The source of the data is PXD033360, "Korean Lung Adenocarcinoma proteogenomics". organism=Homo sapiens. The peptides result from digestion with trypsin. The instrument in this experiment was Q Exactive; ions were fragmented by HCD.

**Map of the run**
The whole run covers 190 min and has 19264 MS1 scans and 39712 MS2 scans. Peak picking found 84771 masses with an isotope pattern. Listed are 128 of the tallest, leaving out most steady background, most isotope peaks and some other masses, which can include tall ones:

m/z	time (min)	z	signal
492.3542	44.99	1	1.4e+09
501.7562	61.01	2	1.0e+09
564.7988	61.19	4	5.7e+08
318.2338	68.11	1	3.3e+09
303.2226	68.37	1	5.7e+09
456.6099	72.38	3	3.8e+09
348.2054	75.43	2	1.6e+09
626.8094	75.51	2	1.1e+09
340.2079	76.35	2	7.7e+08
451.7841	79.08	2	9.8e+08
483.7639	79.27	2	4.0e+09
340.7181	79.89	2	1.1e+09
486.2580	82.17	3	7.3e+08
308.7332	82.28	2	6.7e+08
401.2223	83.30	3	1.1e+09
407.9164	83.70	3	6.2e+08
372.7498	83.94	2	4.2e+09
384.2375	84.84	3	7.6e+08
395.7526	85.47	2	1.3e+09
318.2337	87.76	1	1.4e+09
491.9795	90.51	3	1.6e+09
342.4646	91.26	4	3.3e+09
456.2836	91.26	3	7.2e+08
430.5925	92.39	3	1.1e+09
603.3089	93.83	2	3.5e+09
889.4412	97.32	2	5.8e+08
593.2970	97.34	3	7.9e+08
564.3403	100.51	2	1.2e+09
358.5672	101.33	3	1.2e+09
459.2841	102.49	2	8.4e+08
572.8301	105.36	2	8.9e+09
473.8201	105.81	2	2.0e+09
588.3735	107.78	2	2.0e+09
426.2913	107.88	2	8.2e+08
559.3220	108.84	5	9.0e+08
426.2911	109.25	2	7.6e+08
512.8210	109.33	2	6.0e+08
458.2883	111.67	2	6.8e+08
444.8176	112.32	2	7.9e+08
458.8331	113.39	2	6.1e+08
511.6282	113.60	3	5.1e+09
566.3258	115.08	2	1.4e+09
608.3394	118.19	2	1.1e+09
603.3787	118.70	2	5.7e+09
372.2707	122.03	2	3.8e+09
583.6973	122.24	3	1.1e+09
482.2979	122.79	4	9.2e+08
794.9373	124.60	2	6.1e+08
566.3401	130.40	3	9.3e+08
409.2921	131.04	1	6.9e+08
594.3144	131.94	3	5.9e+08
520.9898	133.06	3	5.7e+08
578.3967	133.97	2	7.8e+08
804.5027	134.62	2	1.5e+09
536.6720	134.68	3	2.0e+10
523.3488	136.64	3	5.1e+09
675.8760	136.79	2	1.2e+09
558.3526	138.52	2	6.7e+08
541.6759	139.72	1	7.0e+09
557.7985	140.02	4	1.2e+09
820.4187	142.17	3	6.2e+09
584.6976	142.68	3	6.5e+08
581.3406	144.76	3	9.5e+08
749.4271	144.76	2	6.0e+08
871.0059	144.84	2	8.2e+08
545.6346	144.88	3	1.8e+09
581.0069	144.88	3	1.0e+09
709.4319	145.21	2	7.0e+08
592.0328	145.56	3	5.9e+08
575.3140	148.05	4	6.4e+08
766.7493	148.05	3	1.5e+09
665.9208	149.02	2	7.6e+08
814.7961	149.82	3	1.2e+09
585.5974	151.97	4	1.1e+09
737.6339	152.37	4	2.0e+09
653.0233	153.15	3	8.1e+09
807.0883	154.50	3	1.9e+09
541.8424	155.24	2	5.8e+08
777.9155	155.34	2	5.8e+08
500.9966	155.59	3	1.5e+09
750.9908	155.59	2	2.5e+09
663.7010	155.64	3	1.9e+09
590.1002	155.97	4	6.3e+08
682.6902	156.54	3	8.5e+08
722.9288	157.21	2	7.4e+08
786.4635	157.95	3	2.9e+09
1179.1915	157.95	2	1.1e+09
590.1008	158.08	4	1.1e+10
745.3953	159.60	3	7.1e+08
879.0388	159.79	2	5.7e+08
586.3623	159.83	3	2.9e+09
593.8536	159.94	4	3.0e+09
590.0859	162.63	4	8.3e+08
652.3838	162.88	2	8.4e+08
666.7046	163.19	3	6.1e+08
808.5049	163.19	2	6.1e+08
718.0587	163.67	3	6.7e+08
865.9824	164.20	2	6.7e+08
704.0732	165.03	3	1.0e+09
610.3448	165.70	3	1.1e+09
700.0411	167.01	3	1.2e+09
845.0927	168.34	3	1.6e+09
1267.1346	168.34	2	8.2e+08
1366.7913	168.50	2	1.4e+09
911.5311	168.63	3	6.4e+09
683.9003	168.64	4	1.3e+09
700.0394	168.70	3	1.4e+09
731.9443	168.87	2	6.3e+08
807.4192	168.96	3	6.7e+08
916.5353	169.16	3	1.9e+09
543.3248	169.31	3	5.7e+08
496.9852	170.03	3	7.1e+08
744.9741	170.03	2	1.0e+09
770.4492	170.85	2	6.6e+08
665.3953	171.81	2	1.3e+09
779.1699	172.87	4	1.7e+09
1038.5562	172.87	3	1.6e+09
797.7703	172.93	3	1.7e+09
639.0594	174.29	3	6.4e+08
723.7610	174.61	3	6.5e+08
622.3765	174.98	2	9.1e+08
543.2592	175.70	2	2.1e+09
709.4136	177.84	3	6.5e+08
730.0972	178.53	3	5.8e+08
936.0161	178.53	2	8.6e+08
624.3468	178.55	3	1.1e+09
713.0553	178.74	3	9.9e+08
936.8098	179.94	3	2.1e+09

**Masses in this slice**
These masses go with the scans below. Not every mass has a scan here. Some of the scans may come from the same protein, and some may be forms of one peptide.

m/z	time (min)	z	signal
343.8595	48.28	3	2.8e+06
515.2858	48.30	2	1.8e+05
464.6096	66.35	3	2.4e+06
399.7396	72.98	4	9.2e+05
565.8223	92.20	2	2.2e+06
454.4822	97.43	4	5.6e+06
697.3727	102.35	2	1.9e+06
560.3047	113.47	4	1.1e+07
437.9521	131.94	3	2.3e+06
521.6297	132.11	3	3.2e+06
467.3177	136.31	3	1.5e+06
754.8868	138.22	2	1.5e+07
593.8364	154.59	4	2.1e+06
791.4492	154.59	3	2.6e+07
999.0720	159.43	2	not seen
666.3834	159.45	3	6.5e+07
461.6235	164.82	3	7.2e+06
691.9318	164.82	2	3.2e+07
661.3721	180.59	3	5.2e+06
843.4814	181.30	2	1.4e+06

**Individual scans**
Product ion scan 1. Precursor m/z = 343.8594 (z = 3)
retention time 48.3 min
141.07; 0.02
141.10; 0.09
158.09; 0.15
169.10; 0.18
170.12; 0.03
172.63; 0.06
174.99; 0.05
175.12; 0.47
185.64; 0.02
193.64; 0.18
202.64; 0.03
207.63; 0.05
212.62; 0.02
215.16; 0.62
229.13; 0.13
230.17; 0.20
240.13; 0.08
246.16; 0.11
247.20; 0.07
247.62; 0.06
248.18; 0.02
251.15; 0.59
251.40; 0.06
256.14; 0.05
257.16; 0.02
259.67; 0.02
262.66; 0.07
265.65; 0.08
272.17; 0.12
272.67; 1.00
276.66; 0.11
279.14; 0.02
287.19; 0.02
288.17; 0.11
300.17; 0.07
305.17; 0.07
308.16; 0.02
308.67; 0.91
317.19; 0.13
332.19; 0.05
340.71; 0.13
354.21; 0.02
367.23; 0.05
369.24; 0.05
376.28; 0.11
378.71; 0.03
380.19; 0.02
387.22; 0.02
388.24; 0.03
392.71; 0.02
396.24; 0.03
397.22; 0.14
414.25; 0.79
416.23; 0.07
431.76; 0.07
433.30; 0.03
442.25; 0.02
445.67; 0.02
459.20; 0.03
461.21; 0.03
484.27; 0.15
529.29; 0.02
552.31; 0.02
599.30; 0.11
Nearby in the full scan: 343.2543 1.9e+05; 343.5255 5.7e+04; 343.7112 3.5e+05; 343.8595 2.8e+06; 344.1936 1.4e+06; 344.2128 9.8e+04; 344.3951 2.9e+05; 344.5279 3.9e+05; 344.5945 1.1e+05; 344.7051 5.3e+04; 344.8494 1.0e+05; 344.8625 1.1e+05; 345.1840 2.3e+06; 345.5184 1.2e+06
Proposed sequence: [TMT6plex]-RDDPAAR, very strong, 98%
Matched peaks: 141.10 int(PA-CO) | 158.09 y1-NH3 | 169.10 int(PA) | 175.12 y1 | 193.64 b1 2+ | 229.13 y2-NH3 | 230.17 cleaved tag | 240.13 int(PAA) | 246.16 y2 | 251.15 b2 2+ | 300.17 y3-NH3 | 308.67 b3 2+ | 317.19 y3 | 392.71 b5 2+ | 396.24 y4-H2O | 397.22 y4-NH3 | 414.25 y4 | 484.27 b2-NH3 | 599.30 b3-NH3

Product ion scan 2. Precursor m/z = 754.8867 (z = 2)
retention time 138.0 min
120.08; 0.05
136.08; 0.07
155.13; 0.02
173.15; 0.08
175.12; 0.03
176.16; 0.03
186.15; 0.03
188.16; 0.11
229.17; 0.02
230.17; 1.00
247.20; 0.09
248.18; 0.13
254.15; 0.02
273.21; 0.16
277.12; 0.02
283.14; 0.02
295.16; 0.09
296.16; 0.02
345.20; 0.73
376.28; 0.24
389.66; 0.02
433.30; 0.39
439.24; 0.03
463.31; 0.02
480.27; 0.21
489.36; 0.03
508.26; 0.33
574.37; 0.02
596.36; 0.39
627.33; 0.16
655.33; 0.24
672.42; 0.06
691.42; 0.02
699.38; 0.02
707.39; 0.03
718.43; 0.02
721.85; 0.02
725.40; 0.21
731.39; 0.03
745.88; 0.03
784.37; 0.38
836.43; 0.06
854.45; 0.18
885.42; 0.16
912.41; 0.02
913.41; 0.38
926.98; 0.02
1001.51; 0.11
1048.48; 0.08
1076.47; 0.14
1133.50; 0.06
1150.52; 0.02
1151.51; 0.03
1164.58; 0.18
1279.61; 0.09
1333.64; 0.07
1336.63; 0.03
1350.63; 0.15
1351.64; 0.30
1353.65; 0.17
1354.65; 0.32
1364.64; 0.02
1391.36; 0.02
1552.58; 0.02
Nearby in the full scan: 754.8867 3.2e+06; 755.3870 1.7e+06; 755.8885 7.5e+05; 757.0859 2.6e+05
Proposed sequence: [TMT6plex]-DYFEEYGK[TMT6plex], very strong, 99%
Matched peaks: 120.08 immonium F | 136.08 immonium Y | 230.17 cleaved tag | 277.12 int(FE) | 345.20 b1 | 376.28 y1 | 433.30 y2 | 480.27 a2 | 508.26 b2 | 596.36 y3 | 627.33 a3 | 655.33 b3 | 707.39 y4-H2O | 725.40 y4 | 745.88 p-H2O 2+ | 784.37 b4 | 836.43 y5-H2O | 854.45 y5 | 885.42 a5 | 913.41 b5 | 1001.51 y6 | 1048.48 a6 | 1076.47 b6 | 1133.50 b7 | 1164.58 y7

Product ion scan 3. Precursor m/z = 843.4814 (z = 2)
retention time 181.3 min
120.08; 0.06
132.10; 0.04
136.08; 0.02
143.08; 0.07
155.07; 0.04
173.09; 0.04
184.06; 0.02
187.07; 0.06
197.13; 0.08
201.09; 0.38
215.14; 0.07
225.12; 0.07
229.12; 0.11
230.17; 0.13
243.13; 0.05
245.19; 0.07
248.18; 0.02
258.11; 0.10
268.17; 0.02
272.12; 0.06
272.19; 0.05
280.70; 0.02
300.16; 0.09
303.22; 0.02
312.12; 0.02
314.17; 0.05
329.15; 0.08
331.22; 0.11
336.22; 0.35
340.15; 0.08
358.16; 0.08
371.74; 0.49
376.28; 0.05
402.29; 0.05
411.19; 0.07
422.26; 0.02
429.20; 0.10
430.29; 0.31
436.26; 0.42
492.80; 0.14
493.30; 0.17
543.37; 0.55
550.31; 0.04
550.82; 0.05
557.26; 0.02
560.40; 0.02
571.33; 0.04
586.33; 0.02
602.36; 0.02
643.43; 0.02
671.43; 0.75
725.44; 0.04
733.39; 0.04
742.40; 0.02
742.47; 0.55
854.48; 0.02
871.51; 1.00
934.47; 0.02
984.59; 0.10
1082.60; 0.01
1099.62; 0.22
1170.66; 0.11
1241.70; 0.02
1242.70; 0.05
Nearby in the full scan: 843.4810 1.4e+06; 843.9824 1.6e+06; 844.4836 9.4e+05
Proposed sequence: [TMT6plex]-TVIQAEIDAAAELI, very strong, 99%
Matched peaks: 132.10 y1 | 143.08 int(AA) | 173.09 int(AE-CO) | 187.07 int(DA) | 201.09 int(AE) | 215.14 int(EI-CO) | 225.12 int(EI-H2O) | 229.12 int(ID) | 230.17 cleaved tag | 243.13 int(EI) | 245.19 y2 | 258.11 int(DAA) | 272.12 int(AAE) | 300.16 int(IDA) | 303.22 a1 | 314.17 int(AEI) | 329.15 int(QAE) | 331.22 b1 | 340.15 int(EID-H2O) | 358.16 int(EID) | 402.29 a2 | 429.20 int(AEID) | 430.29 b2 | 543.37 b3 | 643.43 a4 | 671.43 b4 | 725.44 b5-NH3 | 742.47 b5 | 854.48 b6-NH3 | 871.51 b6 | 984.59 b7 | 1082.60 b8-NH3 | 1099.62 b8 | 1170.66 b9 | 1241.70 b10

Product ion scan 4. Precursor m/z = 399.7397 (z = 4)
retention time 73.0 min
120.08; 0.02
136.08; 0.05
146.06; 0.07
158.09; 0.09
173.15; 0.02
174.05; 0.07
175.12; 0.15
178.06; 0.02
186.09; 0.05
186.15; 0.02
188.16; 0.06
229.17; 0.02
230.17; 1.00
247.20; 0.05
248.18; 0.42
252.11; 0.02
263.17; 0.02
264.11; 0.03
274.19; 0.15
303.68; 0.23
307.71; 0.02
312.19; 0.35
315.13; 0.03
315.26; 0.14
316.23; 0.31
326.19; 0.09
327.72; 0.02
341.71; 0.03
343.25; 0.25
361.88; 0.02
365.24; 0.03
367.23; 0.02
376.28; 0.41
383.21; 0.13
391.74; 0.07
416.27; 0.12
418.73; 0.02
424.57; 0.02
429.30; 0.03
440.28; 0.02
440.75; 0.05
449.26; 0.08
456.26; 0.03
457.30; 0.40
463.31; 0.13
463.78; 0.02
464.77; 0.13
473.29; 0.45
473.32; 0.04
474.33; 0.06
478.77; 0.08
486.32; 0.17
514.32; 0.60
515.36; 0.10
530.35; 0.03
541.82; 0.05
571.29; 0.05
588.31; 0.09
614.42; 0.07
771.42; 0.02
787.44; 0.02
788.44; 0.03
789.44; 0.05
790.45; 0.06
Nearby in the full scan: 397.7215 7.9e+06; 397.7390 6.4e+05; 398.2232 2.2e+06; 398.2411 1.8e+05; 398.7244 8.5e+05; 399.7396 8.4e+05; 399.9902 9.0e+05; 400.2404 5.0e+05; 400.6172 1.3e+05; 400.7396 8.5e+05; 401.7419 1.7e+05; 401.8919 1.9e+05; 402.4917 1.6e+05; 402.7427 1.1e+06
Proposed sequence: [TMT6plex]-INGHNAEVRK[TMT6plex], very strong, 99%
Matched peaks: 158.09 int(NA-CO) | 186.09 int(NA) | 230.17 cleaved tag | 252.11 int(HN) | 307.71 y3-NH3 2+ | 315.13 int(NAE) | 315.26 a1 | 316.23 y3 2+ | 326.19 b4 2+ | 343.25 b1 | 376.28 y1 | 383.21 b5 2+ | 416.27 y5 2+ | 418.73 b6 2+ | 429.30 a2 | 457.30 b2 | 464.77 y6-NH3 2+ | 473.29 y6 2+ | 486.32 a3 | 514.32 b3 | 541.82 y7 2+ | 614.42 y3-NH3

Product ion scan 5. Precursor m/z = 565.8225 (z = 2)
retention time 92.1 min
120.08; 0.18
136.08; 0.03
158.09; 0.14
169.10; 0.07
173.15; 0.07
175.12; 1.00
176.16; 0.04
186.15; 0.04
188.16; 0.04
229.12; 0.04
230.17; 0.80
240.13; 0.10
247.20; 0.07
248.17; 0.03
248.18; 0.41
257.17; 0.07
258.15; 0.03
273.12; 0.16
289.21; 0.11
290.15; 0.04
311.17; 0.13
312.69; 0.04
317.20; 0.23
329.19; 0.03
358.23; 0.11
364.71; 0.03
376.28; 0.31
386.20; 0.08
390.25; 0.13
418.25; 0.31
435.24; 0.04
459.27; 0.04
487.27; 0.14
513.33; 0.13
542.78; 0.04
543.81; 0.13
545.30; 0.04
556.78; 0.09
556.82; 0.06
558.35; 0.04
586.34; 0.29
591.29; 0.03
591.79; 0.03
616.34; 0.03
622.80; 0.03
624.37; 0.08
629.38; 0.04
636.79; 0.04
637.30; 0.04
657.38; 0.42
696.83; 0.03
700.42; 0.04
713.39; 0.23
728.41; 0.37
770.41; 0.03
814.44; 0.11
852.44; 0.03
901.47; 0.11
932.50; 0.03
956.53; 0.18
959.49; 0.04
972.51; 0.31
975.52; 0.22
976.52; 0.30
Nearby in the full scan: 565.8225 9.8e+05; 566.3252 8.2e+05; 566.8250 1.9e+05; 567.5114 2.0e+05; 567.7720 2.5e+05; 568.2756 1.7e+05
Proposed sequence: [TMT6plex]-STPAAALDR, very strong, 99%
Matched peaks: 158.09 y1-NH3 | 169.10 int(PA) | 175.12 y1 | 229.12 int(LD) | 230.17 cleaved tag | 240.13 int(PAA) | 273.12 y2-NH3 | 289.21 a1 | 290.15 y2 | 311.17 int(PAAA) | 317.20 b1 | 386.20 y3-NH3 | 390.25 a2 | 418.25 b2 | 545.30 y5 | 556.82 p-H2O 2+ | 558.35 a4 | 586.34 b4 | 616.34 y6 | 629.38 a5 | 657.38 b5 | 700.42 a6 | 713.39 y7 | 728.41 b6 | 814.44 y8 | 956.53 b8

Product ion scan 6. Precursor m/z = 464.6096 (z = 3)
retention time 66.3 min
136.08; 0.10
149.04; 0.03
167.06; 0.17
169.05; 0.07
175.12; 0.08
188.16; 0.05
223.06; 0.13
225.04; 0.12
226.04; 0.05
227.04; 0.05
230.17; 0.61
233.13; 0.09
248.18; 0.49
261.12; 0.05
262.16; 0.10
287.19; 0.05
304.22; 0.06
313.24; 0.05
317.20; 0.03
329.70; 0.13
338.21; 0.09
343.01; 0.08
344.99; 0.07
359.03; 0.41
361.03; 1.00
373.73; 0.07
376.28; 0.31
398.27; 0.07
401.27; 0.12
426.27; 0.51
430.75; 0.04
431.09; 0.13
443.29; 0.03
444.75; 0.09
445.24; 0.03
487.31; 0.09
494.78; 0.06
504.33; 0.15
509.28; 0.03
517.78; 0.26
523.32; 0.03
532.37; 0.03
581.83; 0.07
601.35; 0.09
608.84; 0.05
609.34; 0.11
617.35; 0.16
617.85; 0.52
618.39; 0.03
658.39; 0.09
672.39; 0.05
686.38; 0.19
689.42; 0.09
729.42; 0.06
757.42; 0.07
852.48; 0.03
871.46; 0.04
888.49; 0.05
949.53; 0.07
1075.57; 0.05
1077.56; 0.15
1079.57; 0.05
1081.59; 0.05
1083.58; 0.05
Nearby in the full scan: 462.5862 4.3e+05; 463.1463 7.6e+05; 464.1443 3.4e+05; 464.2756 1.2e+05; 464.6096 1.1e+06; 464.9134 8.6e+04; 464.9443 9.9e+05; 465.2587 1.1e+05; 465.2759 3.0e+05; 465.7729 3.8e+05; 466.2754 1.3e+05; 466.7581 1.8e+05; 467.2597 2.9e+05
Proposed sequence: [TMT6plex]-GRPYANQK[TMT6plex], very strong, 99%
Matched peaks: 136.08 immonium Y | 230.17 cleaved tag | 262.16 b3-NH3 2+ | 287.19 b1 | 376.28 y1 | 426.27 b2-NH3 | 443.29 b2 | 444.75 b6 2+ | 487.31 y2-NH3 | 504.33 y2 | 523.32 b3-NH3 | 601.35 y3-NH3 | 672.39 y4-NH3 | 686.38 b4-NH3 | 689.42 y4 | 757.42 b5-NH3 | 852.48 y5 | 871.46 b6-NH3 | 888.49 b6 | 949.53 y6

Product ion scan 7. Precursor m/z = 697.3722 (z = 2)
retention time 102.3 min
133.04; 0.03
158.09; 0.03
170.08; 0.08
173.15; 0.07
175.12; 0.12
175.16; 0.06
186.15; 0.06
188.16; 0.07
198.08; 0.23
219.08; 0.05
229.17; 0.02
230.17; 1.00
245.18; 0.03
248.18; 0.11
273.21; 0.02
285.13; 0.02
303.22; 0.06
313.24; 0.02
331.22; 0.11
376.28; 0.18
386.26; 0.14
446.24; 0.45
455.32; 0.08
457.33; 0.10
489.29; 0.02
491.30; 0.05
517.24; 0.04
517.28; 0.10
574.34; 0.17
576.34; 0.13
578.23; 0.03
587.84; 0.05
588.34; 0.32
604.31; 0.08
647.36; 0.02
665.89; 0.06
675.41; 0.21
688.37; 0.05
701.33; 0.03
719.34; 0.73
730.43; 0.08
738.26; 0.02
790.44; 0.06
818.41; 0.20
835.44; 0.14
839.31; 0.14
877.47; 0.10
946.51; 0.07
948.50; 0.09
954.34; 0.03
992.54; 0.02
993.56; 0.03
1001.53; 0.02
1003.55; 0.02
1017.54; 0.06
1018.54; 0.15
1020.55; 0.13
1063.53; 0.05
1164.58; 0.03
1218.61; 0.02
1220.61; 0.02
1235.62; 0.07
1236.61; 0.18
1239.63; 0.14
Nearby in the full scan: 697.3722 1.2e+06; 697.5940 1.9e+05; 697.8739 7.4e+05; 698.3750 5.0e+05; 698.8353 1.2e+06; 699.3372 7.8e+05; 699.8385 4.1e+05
Proposed sequence: [TMT6plex]-TDASDVK[TMT6plex]PC, very strong, 99%
Matched peaks: 219.08 y2 | 230.17 cleaved tag | 303.22 a1 | 331.22 b1 | 446.24 b2 | 455.32 int(K[TMT6plex]P) | 457.33 int(VK[TMT6plex]) | 489.29 a3 | 517.28 b3 | 576.34 y3 | 588.34 b7 2+ | 604.31 b4 | 675.41 y4 | 688.37 p-H2O 2+ | 701.33 b5-H2O | 719.34 b5 | 790.44 y5 | 818.41 b6 | 877.47 y6 | 948.50 y7 | 1063.53 y8

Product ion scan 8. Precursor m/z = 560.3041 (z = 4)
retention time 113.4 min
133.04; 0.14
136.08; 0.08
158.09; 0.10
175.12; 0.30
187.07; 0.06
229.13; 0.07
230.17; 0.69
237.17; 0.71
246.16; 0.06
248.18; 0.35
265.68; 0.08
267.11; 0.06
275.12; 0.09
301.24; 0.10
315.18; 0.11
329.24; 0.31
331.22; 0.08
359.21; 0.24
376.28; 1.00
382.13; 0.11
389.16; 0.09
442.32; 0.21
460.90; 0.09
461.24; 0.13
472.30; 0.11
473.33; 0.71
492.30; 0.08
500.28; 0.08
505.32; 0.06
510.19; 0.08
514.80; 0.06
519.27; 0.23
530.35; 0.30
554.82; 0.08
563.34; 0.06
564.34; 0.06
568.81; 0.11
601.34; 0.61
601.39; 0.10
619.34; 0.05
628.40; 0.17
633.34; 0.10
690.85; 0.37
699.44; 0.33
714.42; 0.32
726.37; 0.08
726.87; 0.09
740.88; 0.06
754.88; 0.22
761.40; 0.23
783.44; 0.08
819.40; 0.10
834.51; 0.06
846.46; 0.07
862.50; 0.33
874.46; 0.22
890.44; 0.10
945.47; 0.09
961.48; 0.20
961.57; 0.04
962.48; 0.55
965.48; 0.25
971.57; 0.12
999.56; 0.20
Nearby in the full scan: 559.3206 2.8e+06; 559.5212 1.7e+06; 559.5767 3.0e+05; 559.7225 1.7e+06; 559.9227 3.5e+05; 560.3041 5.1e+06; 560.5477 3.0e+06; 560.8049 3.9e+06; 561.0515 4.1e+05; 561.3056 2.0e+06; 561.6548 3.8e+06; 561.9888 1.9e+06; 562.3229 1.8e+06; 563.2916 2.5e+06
Proposed sequence: [TMT6plex]-VIWAYHHEDAGEAGPK[TMT6plex], strong, 90%
Matched peaks: 136.08 immonium Y | 187.07 int(DA) | 230.17 cleaved tag | 237.17 y2 2+ | 265.68 y3 2+ | 267.11 int(HE) | 275.12 int(HH) | 301.24 a1 | 329.24 b1 | 376.28 y1 | 382.13 int(HED) | 442.32 b2 | 460.90 b9 3+ | 461.24 b9 3+ iso1 | 473.33 y2 | 500.28 b6 2+ | 530.35 y3 | 568.81 b7 2+ | 601.39 y4 | 628.40 b3 | 633.34 b8 2+ | 690.85 b9 2+ | 699.44 b4 | 726.37 b10 2+ | 726.87 b10 2+ iso1 | 754.88 b11 2+ | 819.40 b12 2+ | 834.51 a5 | 862.50 b5 | 971.57 a6 | 999.56 b6

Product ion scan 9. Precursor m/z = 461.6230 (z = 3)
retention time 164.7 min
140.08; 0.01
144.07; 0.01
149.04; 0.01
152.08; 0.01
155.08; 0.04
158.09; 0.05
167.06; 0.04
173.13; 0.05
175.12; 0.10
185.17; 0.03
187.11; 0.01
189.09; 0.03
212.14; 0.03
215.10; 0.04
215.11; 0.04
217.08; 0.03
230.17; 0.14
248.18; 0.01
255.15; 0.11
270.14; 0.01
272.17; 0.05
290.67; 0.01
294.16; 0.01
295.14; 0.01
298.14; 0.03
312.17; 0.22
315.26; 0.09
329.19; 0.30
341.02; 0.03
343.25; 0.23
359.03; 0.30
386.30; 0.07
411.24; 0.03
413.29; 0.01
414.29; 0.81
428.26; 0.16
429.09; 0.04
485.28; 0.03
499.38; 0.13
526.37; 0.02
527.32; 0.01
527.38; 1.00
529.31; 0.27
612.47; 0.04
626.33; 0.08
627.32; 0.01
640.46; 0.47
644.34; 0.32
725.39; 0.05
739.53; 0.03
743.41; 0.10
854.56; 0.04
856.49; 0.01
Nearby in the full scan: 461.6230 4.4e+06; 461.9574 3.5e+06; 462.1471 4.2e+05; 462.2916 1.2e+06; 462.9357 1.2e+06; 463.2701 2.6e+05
Proposed sequence: [TMT6plex]-LALLVDTVGPR, very strong, 99%
Matched peaks: 155.08 int(GP) | 158.09 y1-NH3 | 175.12 y1 | 187.11 int(VD-CO) | 189.09 int(DT-CO) | 215.10 int(VD) | 217.08 int(DT) | 230.17 cleaved tag | 255.15 y2-NH3 | 272.17 y2 | 312.17 y3-NH3 | 315.26 a1 | 329.19 y3 | 343.25 b1 | 386.30 a2 | 411.24 y4-NH3 | 414.29 b2 | 428.26 y4 | 499.38 a3 | 527.38 b3 | 529.31 y5 | 612.47 a4 | 626.33 y6-H2O | 640.46 b4 | 644.34 y6 | 725.39 y7-H2O | 739.53 b5 | 743.41 y7 | 854.56 b6 | 856.49 y8

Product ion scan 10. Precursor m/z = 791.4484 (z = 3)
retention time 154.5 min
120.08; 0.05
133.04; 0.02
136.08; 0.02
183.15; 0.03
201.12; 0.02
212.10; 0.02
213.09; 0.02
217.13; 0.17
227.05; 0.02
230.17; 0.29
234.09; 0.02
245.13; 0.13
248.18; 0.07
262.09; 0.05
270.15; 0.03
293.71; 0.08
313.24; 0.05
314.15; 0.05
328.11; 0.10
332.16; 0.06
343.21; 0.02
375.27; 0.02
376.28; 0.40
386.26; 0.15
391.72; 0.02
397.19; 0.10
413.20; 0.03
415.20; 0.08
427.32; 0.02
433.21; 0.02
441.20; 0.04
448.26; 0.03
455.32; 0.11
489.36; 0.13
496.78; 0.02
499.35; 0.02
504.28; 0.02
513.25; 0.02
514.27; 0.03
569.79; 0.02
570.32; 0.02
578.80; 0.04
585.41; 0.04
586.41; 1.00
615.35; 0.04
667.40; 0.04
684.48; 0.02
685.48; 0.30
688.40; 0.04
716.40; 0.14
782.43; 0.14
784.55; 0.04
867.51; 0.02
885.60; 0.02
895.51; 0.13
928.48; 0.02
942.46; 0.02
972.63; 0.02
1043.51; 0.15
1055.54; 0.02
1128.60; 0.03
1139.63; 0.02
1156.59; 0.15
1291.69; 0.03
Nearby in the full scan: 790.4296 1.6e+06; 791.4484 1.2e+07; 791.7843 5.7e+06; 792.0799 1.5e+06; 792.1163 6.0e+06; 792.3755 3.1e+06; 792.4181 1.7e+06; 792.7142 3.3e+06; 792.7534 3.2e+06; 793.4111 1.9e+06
Proposed sequence: TC[Carbamidomethyl]PK[TMT6plex]PDDLPFSTVVPLK[TMT6plex], very strong, 99%
Matched peaks: 120.08 immonium F | 133.04 immonium C(cam) | 201.12 int(TV) | 213.09 int(PD) | 217.13 int(PF-CO) | 230.17 cleaved tag | 234.09 a2 | 245.13 int(PF) | 262.09 b2 | 293.71 y3 2+ | 314.15 int(PFS-H2O) | 328.11 int(PDD) | 332.16 int(PFS) | 376.28 y1 | 427.32 int(PK[TMT6plex]-CO) | 433.21 int(PFST) | 441.20 int(PDDL) | 455.32 int(PK[TMT6plex]) | 489.36 y2 | 513.25 b7-H2O 2+ | 569.79 b8-H2O 2+ | 578.80 b8 2+ | 586.41 y3 | 615.35 int(C[Carbamidomethyl]PK[TMT6plex]) | 667.40 int(PK[TMT6plex]PD) | 685.48 y4 | 688.40 a4 | 716.40 b4 | 782.43 int(PK[TMT6plex]PDD) | 784.55 y5 | 885.60 y6 | 895.51 int(PK[TMT6plex]PDDL) | 928.48 b6 | 972.63 y7 | 1043.51 b7 | 1128.60 a8 | 1156.59 b8

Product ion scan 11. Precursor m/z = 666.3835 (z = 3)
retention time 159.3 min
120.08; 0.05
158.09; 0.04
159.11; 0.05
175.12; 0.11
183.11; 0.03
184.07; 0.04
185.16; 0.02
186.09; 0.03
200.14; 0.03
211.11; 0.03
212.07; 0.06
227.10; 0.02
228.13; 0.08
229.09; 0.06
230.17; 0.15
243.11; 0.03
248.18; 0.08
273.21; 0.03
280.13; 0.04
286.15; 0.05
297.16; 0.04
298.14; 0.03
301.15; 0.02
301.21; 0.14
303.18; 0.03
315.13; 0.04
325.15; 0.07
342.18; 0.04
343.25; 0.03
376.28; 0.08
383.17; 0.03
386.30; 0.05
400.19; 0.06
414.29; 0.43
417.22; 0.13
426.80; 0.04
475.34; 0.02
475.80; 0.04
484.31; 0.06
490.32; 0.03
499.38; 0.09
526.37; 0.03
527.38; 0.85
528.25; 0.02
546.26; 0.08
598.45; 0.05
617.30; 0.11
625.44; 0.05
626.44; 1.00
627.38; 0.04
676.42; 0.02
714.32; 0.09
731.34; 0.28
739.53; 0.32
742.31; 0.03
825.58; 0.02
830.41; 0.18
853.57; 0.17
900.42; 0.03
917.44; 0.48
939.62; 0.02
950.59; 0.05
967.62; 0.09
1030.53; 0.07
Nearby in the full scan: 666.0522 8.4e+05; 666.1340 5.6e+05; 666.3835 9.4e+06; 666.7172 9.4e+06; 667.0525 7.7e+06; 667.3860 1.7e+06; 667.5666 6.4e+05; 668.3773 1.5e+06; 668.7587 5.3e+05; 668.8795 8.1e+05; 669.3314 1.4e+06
Proposed sequence: [TMT6plex]-ALIVLNNLSVNAENQR, very strong, 99%
Matched peaks: 158.09 y1-NH3 | 175.12 y1 | 186.09 int(NA) | 200.14 int(LN-CO) | 228.13 int(LN) | 229.09 int(NN) | 230.17 cleaved tag | 243.11 int(NQ) | 273.21 a1 | 286.15 y2-NH3 | 301.15 int(SVN) | 301.21 b1 | 303.18 y2 | 315.13 int(NAE) | 342.18 int(LNN) | 386.30 a2 | 400.19 y3-NH3 | 414.29 b2 | 417.22 y3 | 499.38 a3 | 527.38 b3 | 528.25 y4-H2O | 546.26 y4 | 598.45 a4 | 617.30 y5 | 626.44 b4 | 714.32 y6-NH3 | 731.34 y6 | 739.53 b5 | 825.58 a6 | 830.41 y7 | 853.57 b6 | 900.42 y8-NH3 | 917.44 y8 | 939.62 a7 | 950.59 b7-NH3 | 967.62 b7 | 1030.53 y9

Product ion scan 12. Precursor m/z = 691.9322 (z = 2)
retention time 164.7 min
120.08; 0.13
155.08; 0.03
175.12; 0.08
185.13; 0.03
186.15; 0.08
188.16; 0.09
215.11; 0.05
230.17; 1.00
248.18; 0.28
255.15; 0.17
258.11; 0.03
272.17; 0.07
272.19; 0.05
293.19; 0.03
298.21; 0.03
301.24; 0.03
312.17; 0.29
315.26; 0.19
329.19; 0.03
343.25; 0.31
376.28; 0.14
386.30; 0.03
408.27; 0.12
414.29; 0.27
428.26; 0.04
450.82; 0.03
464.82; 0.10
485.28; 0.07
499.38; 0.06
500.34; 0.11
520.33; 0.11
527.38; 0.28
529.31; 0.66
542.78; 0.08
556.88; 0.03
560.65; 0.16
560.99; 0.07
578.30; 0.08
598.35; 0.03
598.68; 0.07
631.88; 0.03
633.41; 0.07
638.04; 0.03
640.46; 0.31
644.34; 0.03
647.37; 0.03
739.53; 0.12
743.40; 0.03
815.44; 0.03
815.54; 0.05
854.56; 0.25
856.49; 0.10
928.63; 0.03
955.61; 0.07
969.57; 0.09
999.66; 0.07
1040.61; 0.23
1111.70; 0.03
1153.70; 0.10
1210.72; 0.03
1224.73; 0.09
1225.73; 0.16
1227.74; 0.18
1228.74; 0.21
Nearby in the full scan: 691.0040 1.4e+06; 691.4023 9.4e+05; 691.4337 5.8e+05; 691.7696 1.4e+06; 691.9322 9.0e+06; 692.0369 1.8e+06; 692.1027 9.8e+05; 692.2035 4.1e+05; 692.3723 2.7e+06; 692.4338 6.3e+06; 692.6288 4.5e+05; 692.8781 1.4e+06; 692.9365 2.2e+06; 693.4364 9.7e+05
The same neutral mass as scan 9, at another charge and at about the same time. The peaks in common include scan 9's y1, y2, y3, y4, y5, y6, y7 and y8.
Proposed sequence: [TMT6plex]-LALLVDTVGPR, very strong, 99%
Matched peaks: 155.08 int(GP) | 175.12 y1 | 185.13 int(AL) | 230.17 cleaved tag | 255.15 y2-NH3 | 272.17 y2 | 298.21 int(ALL) | 312.17 y3-NH3 | 315.26 a1 | 329.19 y3 | 343.25 b1 | 386.30 a2 | 414.29 b2 | 428.26 y4 | 499.38 a3 | 527.38 b3 | 529.31 y5 | 640.46 b4 | 644.34 y6 | 739.53 b5 | 743.40 y7 | 854.56 b6 | 856.49 y8 | 955.61 b7 | 969.57 y9 | 1040.61 y10 | 1111.70 b9

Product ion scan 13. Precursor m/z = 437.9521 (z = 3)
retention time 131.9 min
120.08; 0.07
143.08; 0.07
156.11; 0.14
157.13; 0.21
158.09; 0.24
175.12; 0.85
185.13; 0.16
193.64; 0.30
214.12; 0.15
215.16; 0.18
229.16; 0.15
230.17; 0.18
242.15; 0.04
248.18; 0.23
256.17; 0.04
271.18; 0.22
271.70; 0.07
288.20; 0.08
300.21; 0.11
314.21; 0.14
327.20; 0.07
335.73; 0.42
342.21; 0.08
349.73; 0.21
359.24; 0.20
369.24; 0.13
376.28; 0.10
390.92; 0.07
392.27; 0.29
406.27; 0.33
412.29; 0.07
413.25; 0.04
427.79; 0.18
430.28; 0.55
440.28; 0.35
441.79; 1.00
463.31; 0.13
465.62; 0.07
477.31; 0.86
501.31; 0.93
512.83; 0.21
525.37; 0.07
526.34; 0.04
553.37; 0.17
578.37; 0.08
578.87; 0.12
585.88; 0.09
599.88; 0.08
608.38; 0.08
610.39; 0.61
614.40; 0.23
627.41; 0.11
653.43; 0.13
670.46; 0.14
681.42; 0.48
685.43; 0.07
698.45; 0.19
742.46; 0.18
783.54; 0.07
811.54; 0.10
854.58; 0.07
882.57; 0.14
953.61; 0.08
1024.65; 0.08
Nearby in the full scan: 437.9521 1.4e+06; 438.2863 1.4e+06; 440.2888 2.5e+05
Proposed sequence: [TMT6plex]-RALGALAAALR, very strong, 99%
Matched peaks: 143.08 int(AA) | 157.13 int(AL-CO) | 158.09 y1-NH3 | 175.12 y1 | 185.13 int(AL) | 193.64 b1 2+ | 214.12 int(AAA) | 229.16 b2 2+ | 230.17 cleaved tag | 242.15 int(ALG) | 256.17 int(ALA) | 271.18 y2-NH3 | 288.20 y2 | 314.21 b4 2+ | 327.20 int(ALAA) | 342.21 y3-NH3 | 349.73 b5 2+ | 359.24 y3 | 406.27 b6 2+ | 413.25 y4-NH3 | 430.28 y4 | 440.28 b2-NH3 | 441.79 b7 2+ | 477.31 b8 2+ | 501.31 y5 | 512.83 b9 2+ | 553.37 b3-NH3 | 610.39 b4-NH3 | 614.40 y6 | 627.41 b4 | 670.46 a5 | 681.42 b5-NH3 | 685.43 y7 | 698.45 b5 | 742.46 y8 | 783.54 a6 | 811.54 b6 | 854.58 a7 | 882.57 b7 | 953.61 b8 | 1024.65 b9

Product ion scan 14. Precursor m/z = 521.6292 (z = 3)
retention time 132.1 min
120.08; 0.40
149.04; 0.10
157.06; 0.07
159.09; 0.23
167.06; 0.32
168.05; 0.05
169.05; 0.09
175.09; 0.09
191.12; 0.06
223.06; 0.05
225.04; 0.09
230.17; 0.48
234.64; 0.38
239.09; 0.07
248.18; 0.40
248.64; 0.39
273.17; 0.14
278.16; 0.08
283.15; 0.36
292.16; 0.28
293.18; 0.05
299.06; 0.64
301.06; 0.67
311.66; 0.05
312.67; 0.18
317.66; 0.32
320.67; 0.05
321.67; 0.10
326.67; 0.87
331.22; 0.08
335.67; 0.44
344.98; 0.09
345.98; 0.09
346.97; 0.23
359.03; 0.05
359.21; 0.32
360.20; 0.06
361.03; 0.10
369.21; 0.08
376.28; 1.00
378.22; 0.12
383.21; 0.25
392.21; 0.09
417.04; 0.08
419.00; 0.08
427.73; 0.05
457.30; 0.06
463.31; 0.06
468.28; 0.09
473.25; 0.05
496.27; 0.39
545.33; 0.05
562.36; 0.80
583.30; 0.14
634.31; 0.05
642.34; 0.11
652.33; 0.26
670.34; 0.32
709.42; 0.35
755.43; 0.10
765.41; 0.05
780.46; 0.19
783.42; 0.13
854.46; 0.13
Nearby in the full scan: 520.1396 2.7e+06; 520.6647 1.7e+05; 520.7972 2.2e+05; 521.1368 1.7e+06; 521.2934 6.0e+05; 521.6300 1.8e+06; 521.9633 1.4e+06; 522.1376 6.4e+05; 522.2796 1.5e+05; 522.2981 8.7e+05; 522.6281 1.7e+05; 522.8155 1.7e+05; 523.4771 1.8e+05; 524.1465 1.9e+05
Proposed sequence: [TMT6plex]-EHSSLAFWK[TMT6plex], very strong, 99%
Matched peaks: 120.08 immonium F | 159.09 immonium W | 230.17 cleaved tag | 248.64 b2 2+ | 273.17 y2-NH3 2+ | 283.15 b3-H2O 2+ | 292.16 b3 2+ | 326.67 b4-H2O 2+ | 331.22 a1 | 335.67 b4 2+ | 359.21 b1 | 376.28 y1 | 383.21 b5-H2O 2+ | 392.21 b5 2+ | 427.73 b6 2+ | 468.28 a2 | 496.27 b2 | 545.33 y2-NH3 | 562.36 y2 | 583.30 b3 | 642.34 a4 | 652.33 b4-H2O | 670.34 b4 | 709.42 y3 | 755.43 a5 | 765.41 b5-H2O | 780.46 y4 | 783.42 b5 | 854.46 b6

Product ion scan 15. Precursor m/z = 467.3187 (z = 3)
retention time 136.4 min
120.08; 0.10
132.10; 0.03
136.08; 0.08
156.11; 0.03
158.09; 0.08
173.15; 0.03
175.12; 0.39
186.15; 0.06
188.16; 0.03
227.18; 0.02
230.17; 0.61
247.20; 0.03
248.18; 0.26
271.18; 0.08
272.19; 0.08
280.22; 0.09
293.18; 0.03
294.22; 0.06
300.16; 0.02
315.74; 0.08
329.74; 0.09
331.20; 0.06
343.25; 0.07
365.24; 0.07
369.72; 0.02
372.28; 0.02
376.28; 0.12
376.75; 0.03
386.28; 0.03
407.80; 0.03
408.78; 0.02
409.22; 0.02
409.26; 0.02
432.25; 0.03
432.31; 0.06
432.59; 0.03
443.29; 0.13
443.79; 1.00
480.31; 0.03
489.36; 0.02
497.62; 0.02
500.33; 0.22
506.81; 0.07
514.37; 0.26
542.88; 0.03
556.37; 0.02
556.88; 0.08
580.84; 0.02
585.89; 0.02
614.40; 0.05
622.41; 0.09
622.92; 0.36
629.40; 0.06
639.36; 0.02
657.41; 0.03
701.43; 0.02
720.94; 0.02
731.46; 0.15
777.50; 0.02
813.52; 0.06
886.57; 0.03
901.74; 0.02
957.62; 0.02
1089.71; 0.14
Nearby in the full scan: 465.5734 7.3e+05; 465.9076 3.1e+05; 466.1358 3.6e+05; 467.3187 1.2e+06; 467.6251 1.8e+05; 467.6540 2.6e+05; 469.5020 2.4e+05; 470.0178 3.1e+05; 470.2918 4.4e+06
Proposed sequence: [TMT6plex]-K[TMT6plex]AIDIILR, very strong, 99%
Matched peaks: 158.09 y1-NH3 | 175.12 y1 | 227.18 int(II) | 230.17 cleaved tag | 271.18 y2-NH3 | 294.22 b1 2+ | 300.16 int(AID) | 329.74 b2 2+ | 386.28 b3 2+ | 443.79 b4 2+ | 500.33 b5 2+ | 514.37 y4 | 556.88 b6 2+ | 629.40 y5 | 813.52 y7 | 886.57 b4

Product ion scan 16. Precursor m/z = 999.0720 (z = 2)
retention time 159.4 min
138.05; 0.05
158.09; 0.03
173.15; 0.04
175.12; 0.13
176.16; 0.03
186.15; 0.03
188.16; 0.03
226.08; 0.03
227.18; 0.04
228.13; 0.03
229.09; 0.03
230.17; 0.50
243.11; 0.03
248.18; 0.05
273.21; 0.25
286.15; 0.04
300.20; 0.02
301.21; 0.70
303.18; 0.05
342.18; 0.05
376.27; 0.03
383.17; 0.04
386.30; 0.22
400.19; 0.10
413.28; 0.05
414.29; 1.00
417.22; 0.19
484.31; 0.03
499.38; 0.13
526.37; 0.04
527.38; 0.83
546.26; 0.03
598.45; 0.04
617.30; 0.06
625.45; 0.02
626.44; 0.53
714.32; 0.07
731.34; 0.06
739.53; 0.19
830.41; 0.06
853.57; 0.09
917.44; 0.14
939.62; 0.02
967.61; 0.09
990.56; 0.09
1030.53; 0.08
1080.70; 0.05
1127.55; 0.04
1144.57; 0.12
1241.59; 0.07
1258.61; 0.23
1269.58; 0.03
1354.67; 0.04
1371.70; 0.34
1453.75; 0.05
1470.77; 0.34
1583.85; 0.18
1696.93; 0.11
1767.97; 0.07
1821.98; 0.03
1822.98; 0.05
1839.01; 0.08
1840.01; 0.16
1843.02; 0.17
Same neutral mass as scan 11, in a different charge state and at about the same time. Recurring here: that scan's y2, y3, y4, y5, y6, y7, y8 and y9.
Proposed sequence: [TMT6plex]-ALIVLNNLSVNAENQR, very strong, 99%
Matched peaks: 158.09 y1-NH3 | 175.12 y1 | 227.18 int(LI) | 228.13 int(LN) | 229.09 int(NN) | 230.17 cleaved tag | 243.11 int(NQ) | 273.21 a1 | 286.15 y2-NH3 | 301.21 b1 | 303.18 y2 | 342.18 int(LNN) | 386.30 a2 | 400.19 y3-NH3 | 414.29 b2 | 417.22 y3 | 499.38 a3 | 527.38 b3 | 546.26 y4 | 598.45 a4 | 617.30 y5 | 626.44 b4 | 714.32 y6-NH3 | 731.34 y6 | 739.53 b5 | 830.41 y7 | 853.57 b6 | 917.44 y8 | 939.62 a7 | 967.61 b7 | 990.56 p-NH3 2+ | 1030.53 y9 | 1080.70 b8 | 1127.55 y10-NH3 | 1144.57 y10 | 1241.59 y11-NH3 | 1258.61 y11 | 1354.67 y12-NH3 | 1371.70 y12 | 1453.75 y13-NH3 | 1470.77 y13 | 1583.85 y14 | 1696.93 y15

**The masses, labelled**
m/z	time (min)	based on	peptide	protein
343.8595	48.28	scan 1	[TMT6plex]-RDDPAAR	KHDRBS1
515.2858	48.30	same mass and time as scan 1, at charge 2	[TMT6plex]-RDDPAAR	KHDRBS1
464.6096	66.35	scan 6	[TMT6plex]-GRPYANQK[TMT6plex]	ARFGEF2
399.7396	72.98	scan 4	[TMT6plex]-INGHNAEVRK[TMT6plex]	HNRNPA2B1
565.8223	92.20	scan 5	[TMT6plex]-STPAAALDR	OAS3
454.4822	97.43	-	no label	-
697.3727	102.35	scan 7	[TMT6plex]-TDASDVK[TMT6plex]PC	APOH
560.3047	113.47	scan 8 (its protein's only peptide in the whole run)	[TMT6plex]-VIWAYHHEDAGEAGPK[TMT6plex]	MOXD1 (rests on one peptide)
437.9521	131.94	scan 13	[TMT6plex]-RALGALAAALR	OAS3
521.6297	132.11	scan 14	[TMT6plex]-EHSSLAFWK[TMT6plex]	APOH
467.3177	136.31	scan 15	[TMT6plex]-K[TMT6plex]AIDIILR	OAS3
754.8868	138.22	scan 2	[TMT6plex]-DYFEEYGK[TMT6plex]	HNRNPA2B1
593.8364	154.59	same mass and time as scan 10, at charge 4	TC[Carbamidomethyl]PK[TMT6plex]PDDLPFSTVVPLK[TMT6plex]	APOH
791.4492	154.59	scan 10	TC[Carbamidomethyl]PK[TMT6plex]PDDLPFSTVVPLK[TMT6plex]	APOH
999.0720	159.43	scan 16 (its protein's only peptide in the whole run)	[TMT6plex]-ALIVLNNLSVNAENQR	ARMCX3 (rests on one peptide)
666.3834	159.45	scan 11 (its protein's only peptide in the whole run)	[TMT6plex]-ALIVLNNLSVNAENQR	ARMCX3 (rests on one peptide)
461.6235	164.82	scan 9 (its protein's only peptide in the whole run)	[TMT6plex]-LALLVDTVGPR	CPQ (rests on one peptide)
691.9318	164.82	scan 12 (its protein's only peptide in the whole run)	[TMT6plex]-LALLVDTVGPR	CPQ (rests on one peptide)
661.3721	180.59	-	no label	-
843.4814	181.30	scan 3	[TMT6plex]-TVIQAEIDAAAELI	ALDH4A1

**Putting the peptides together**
- Scans 2 and 4: 2 peptides of Heterogeneous nuclear ribonucleoproteins A2/B1 (HNRNPA2B1, P22626). These scans cover residues 130-137 and 177-186 of its 353 residues.
- Scans 5, 13 and 15: 3 peptides of 2'-5'-oligoadenylate synthase 3 (OAS3, Q9Y6K5). These scans cover residues 5-13, 31-41 and 436-443 of its 1087 residues.
- Scans 7, 10 and 14: 3 peptides of Beta-2-glycoprotein 1 (APOH, P02749). These scans cover residues 22-38 and 328-345 of its 345 residues.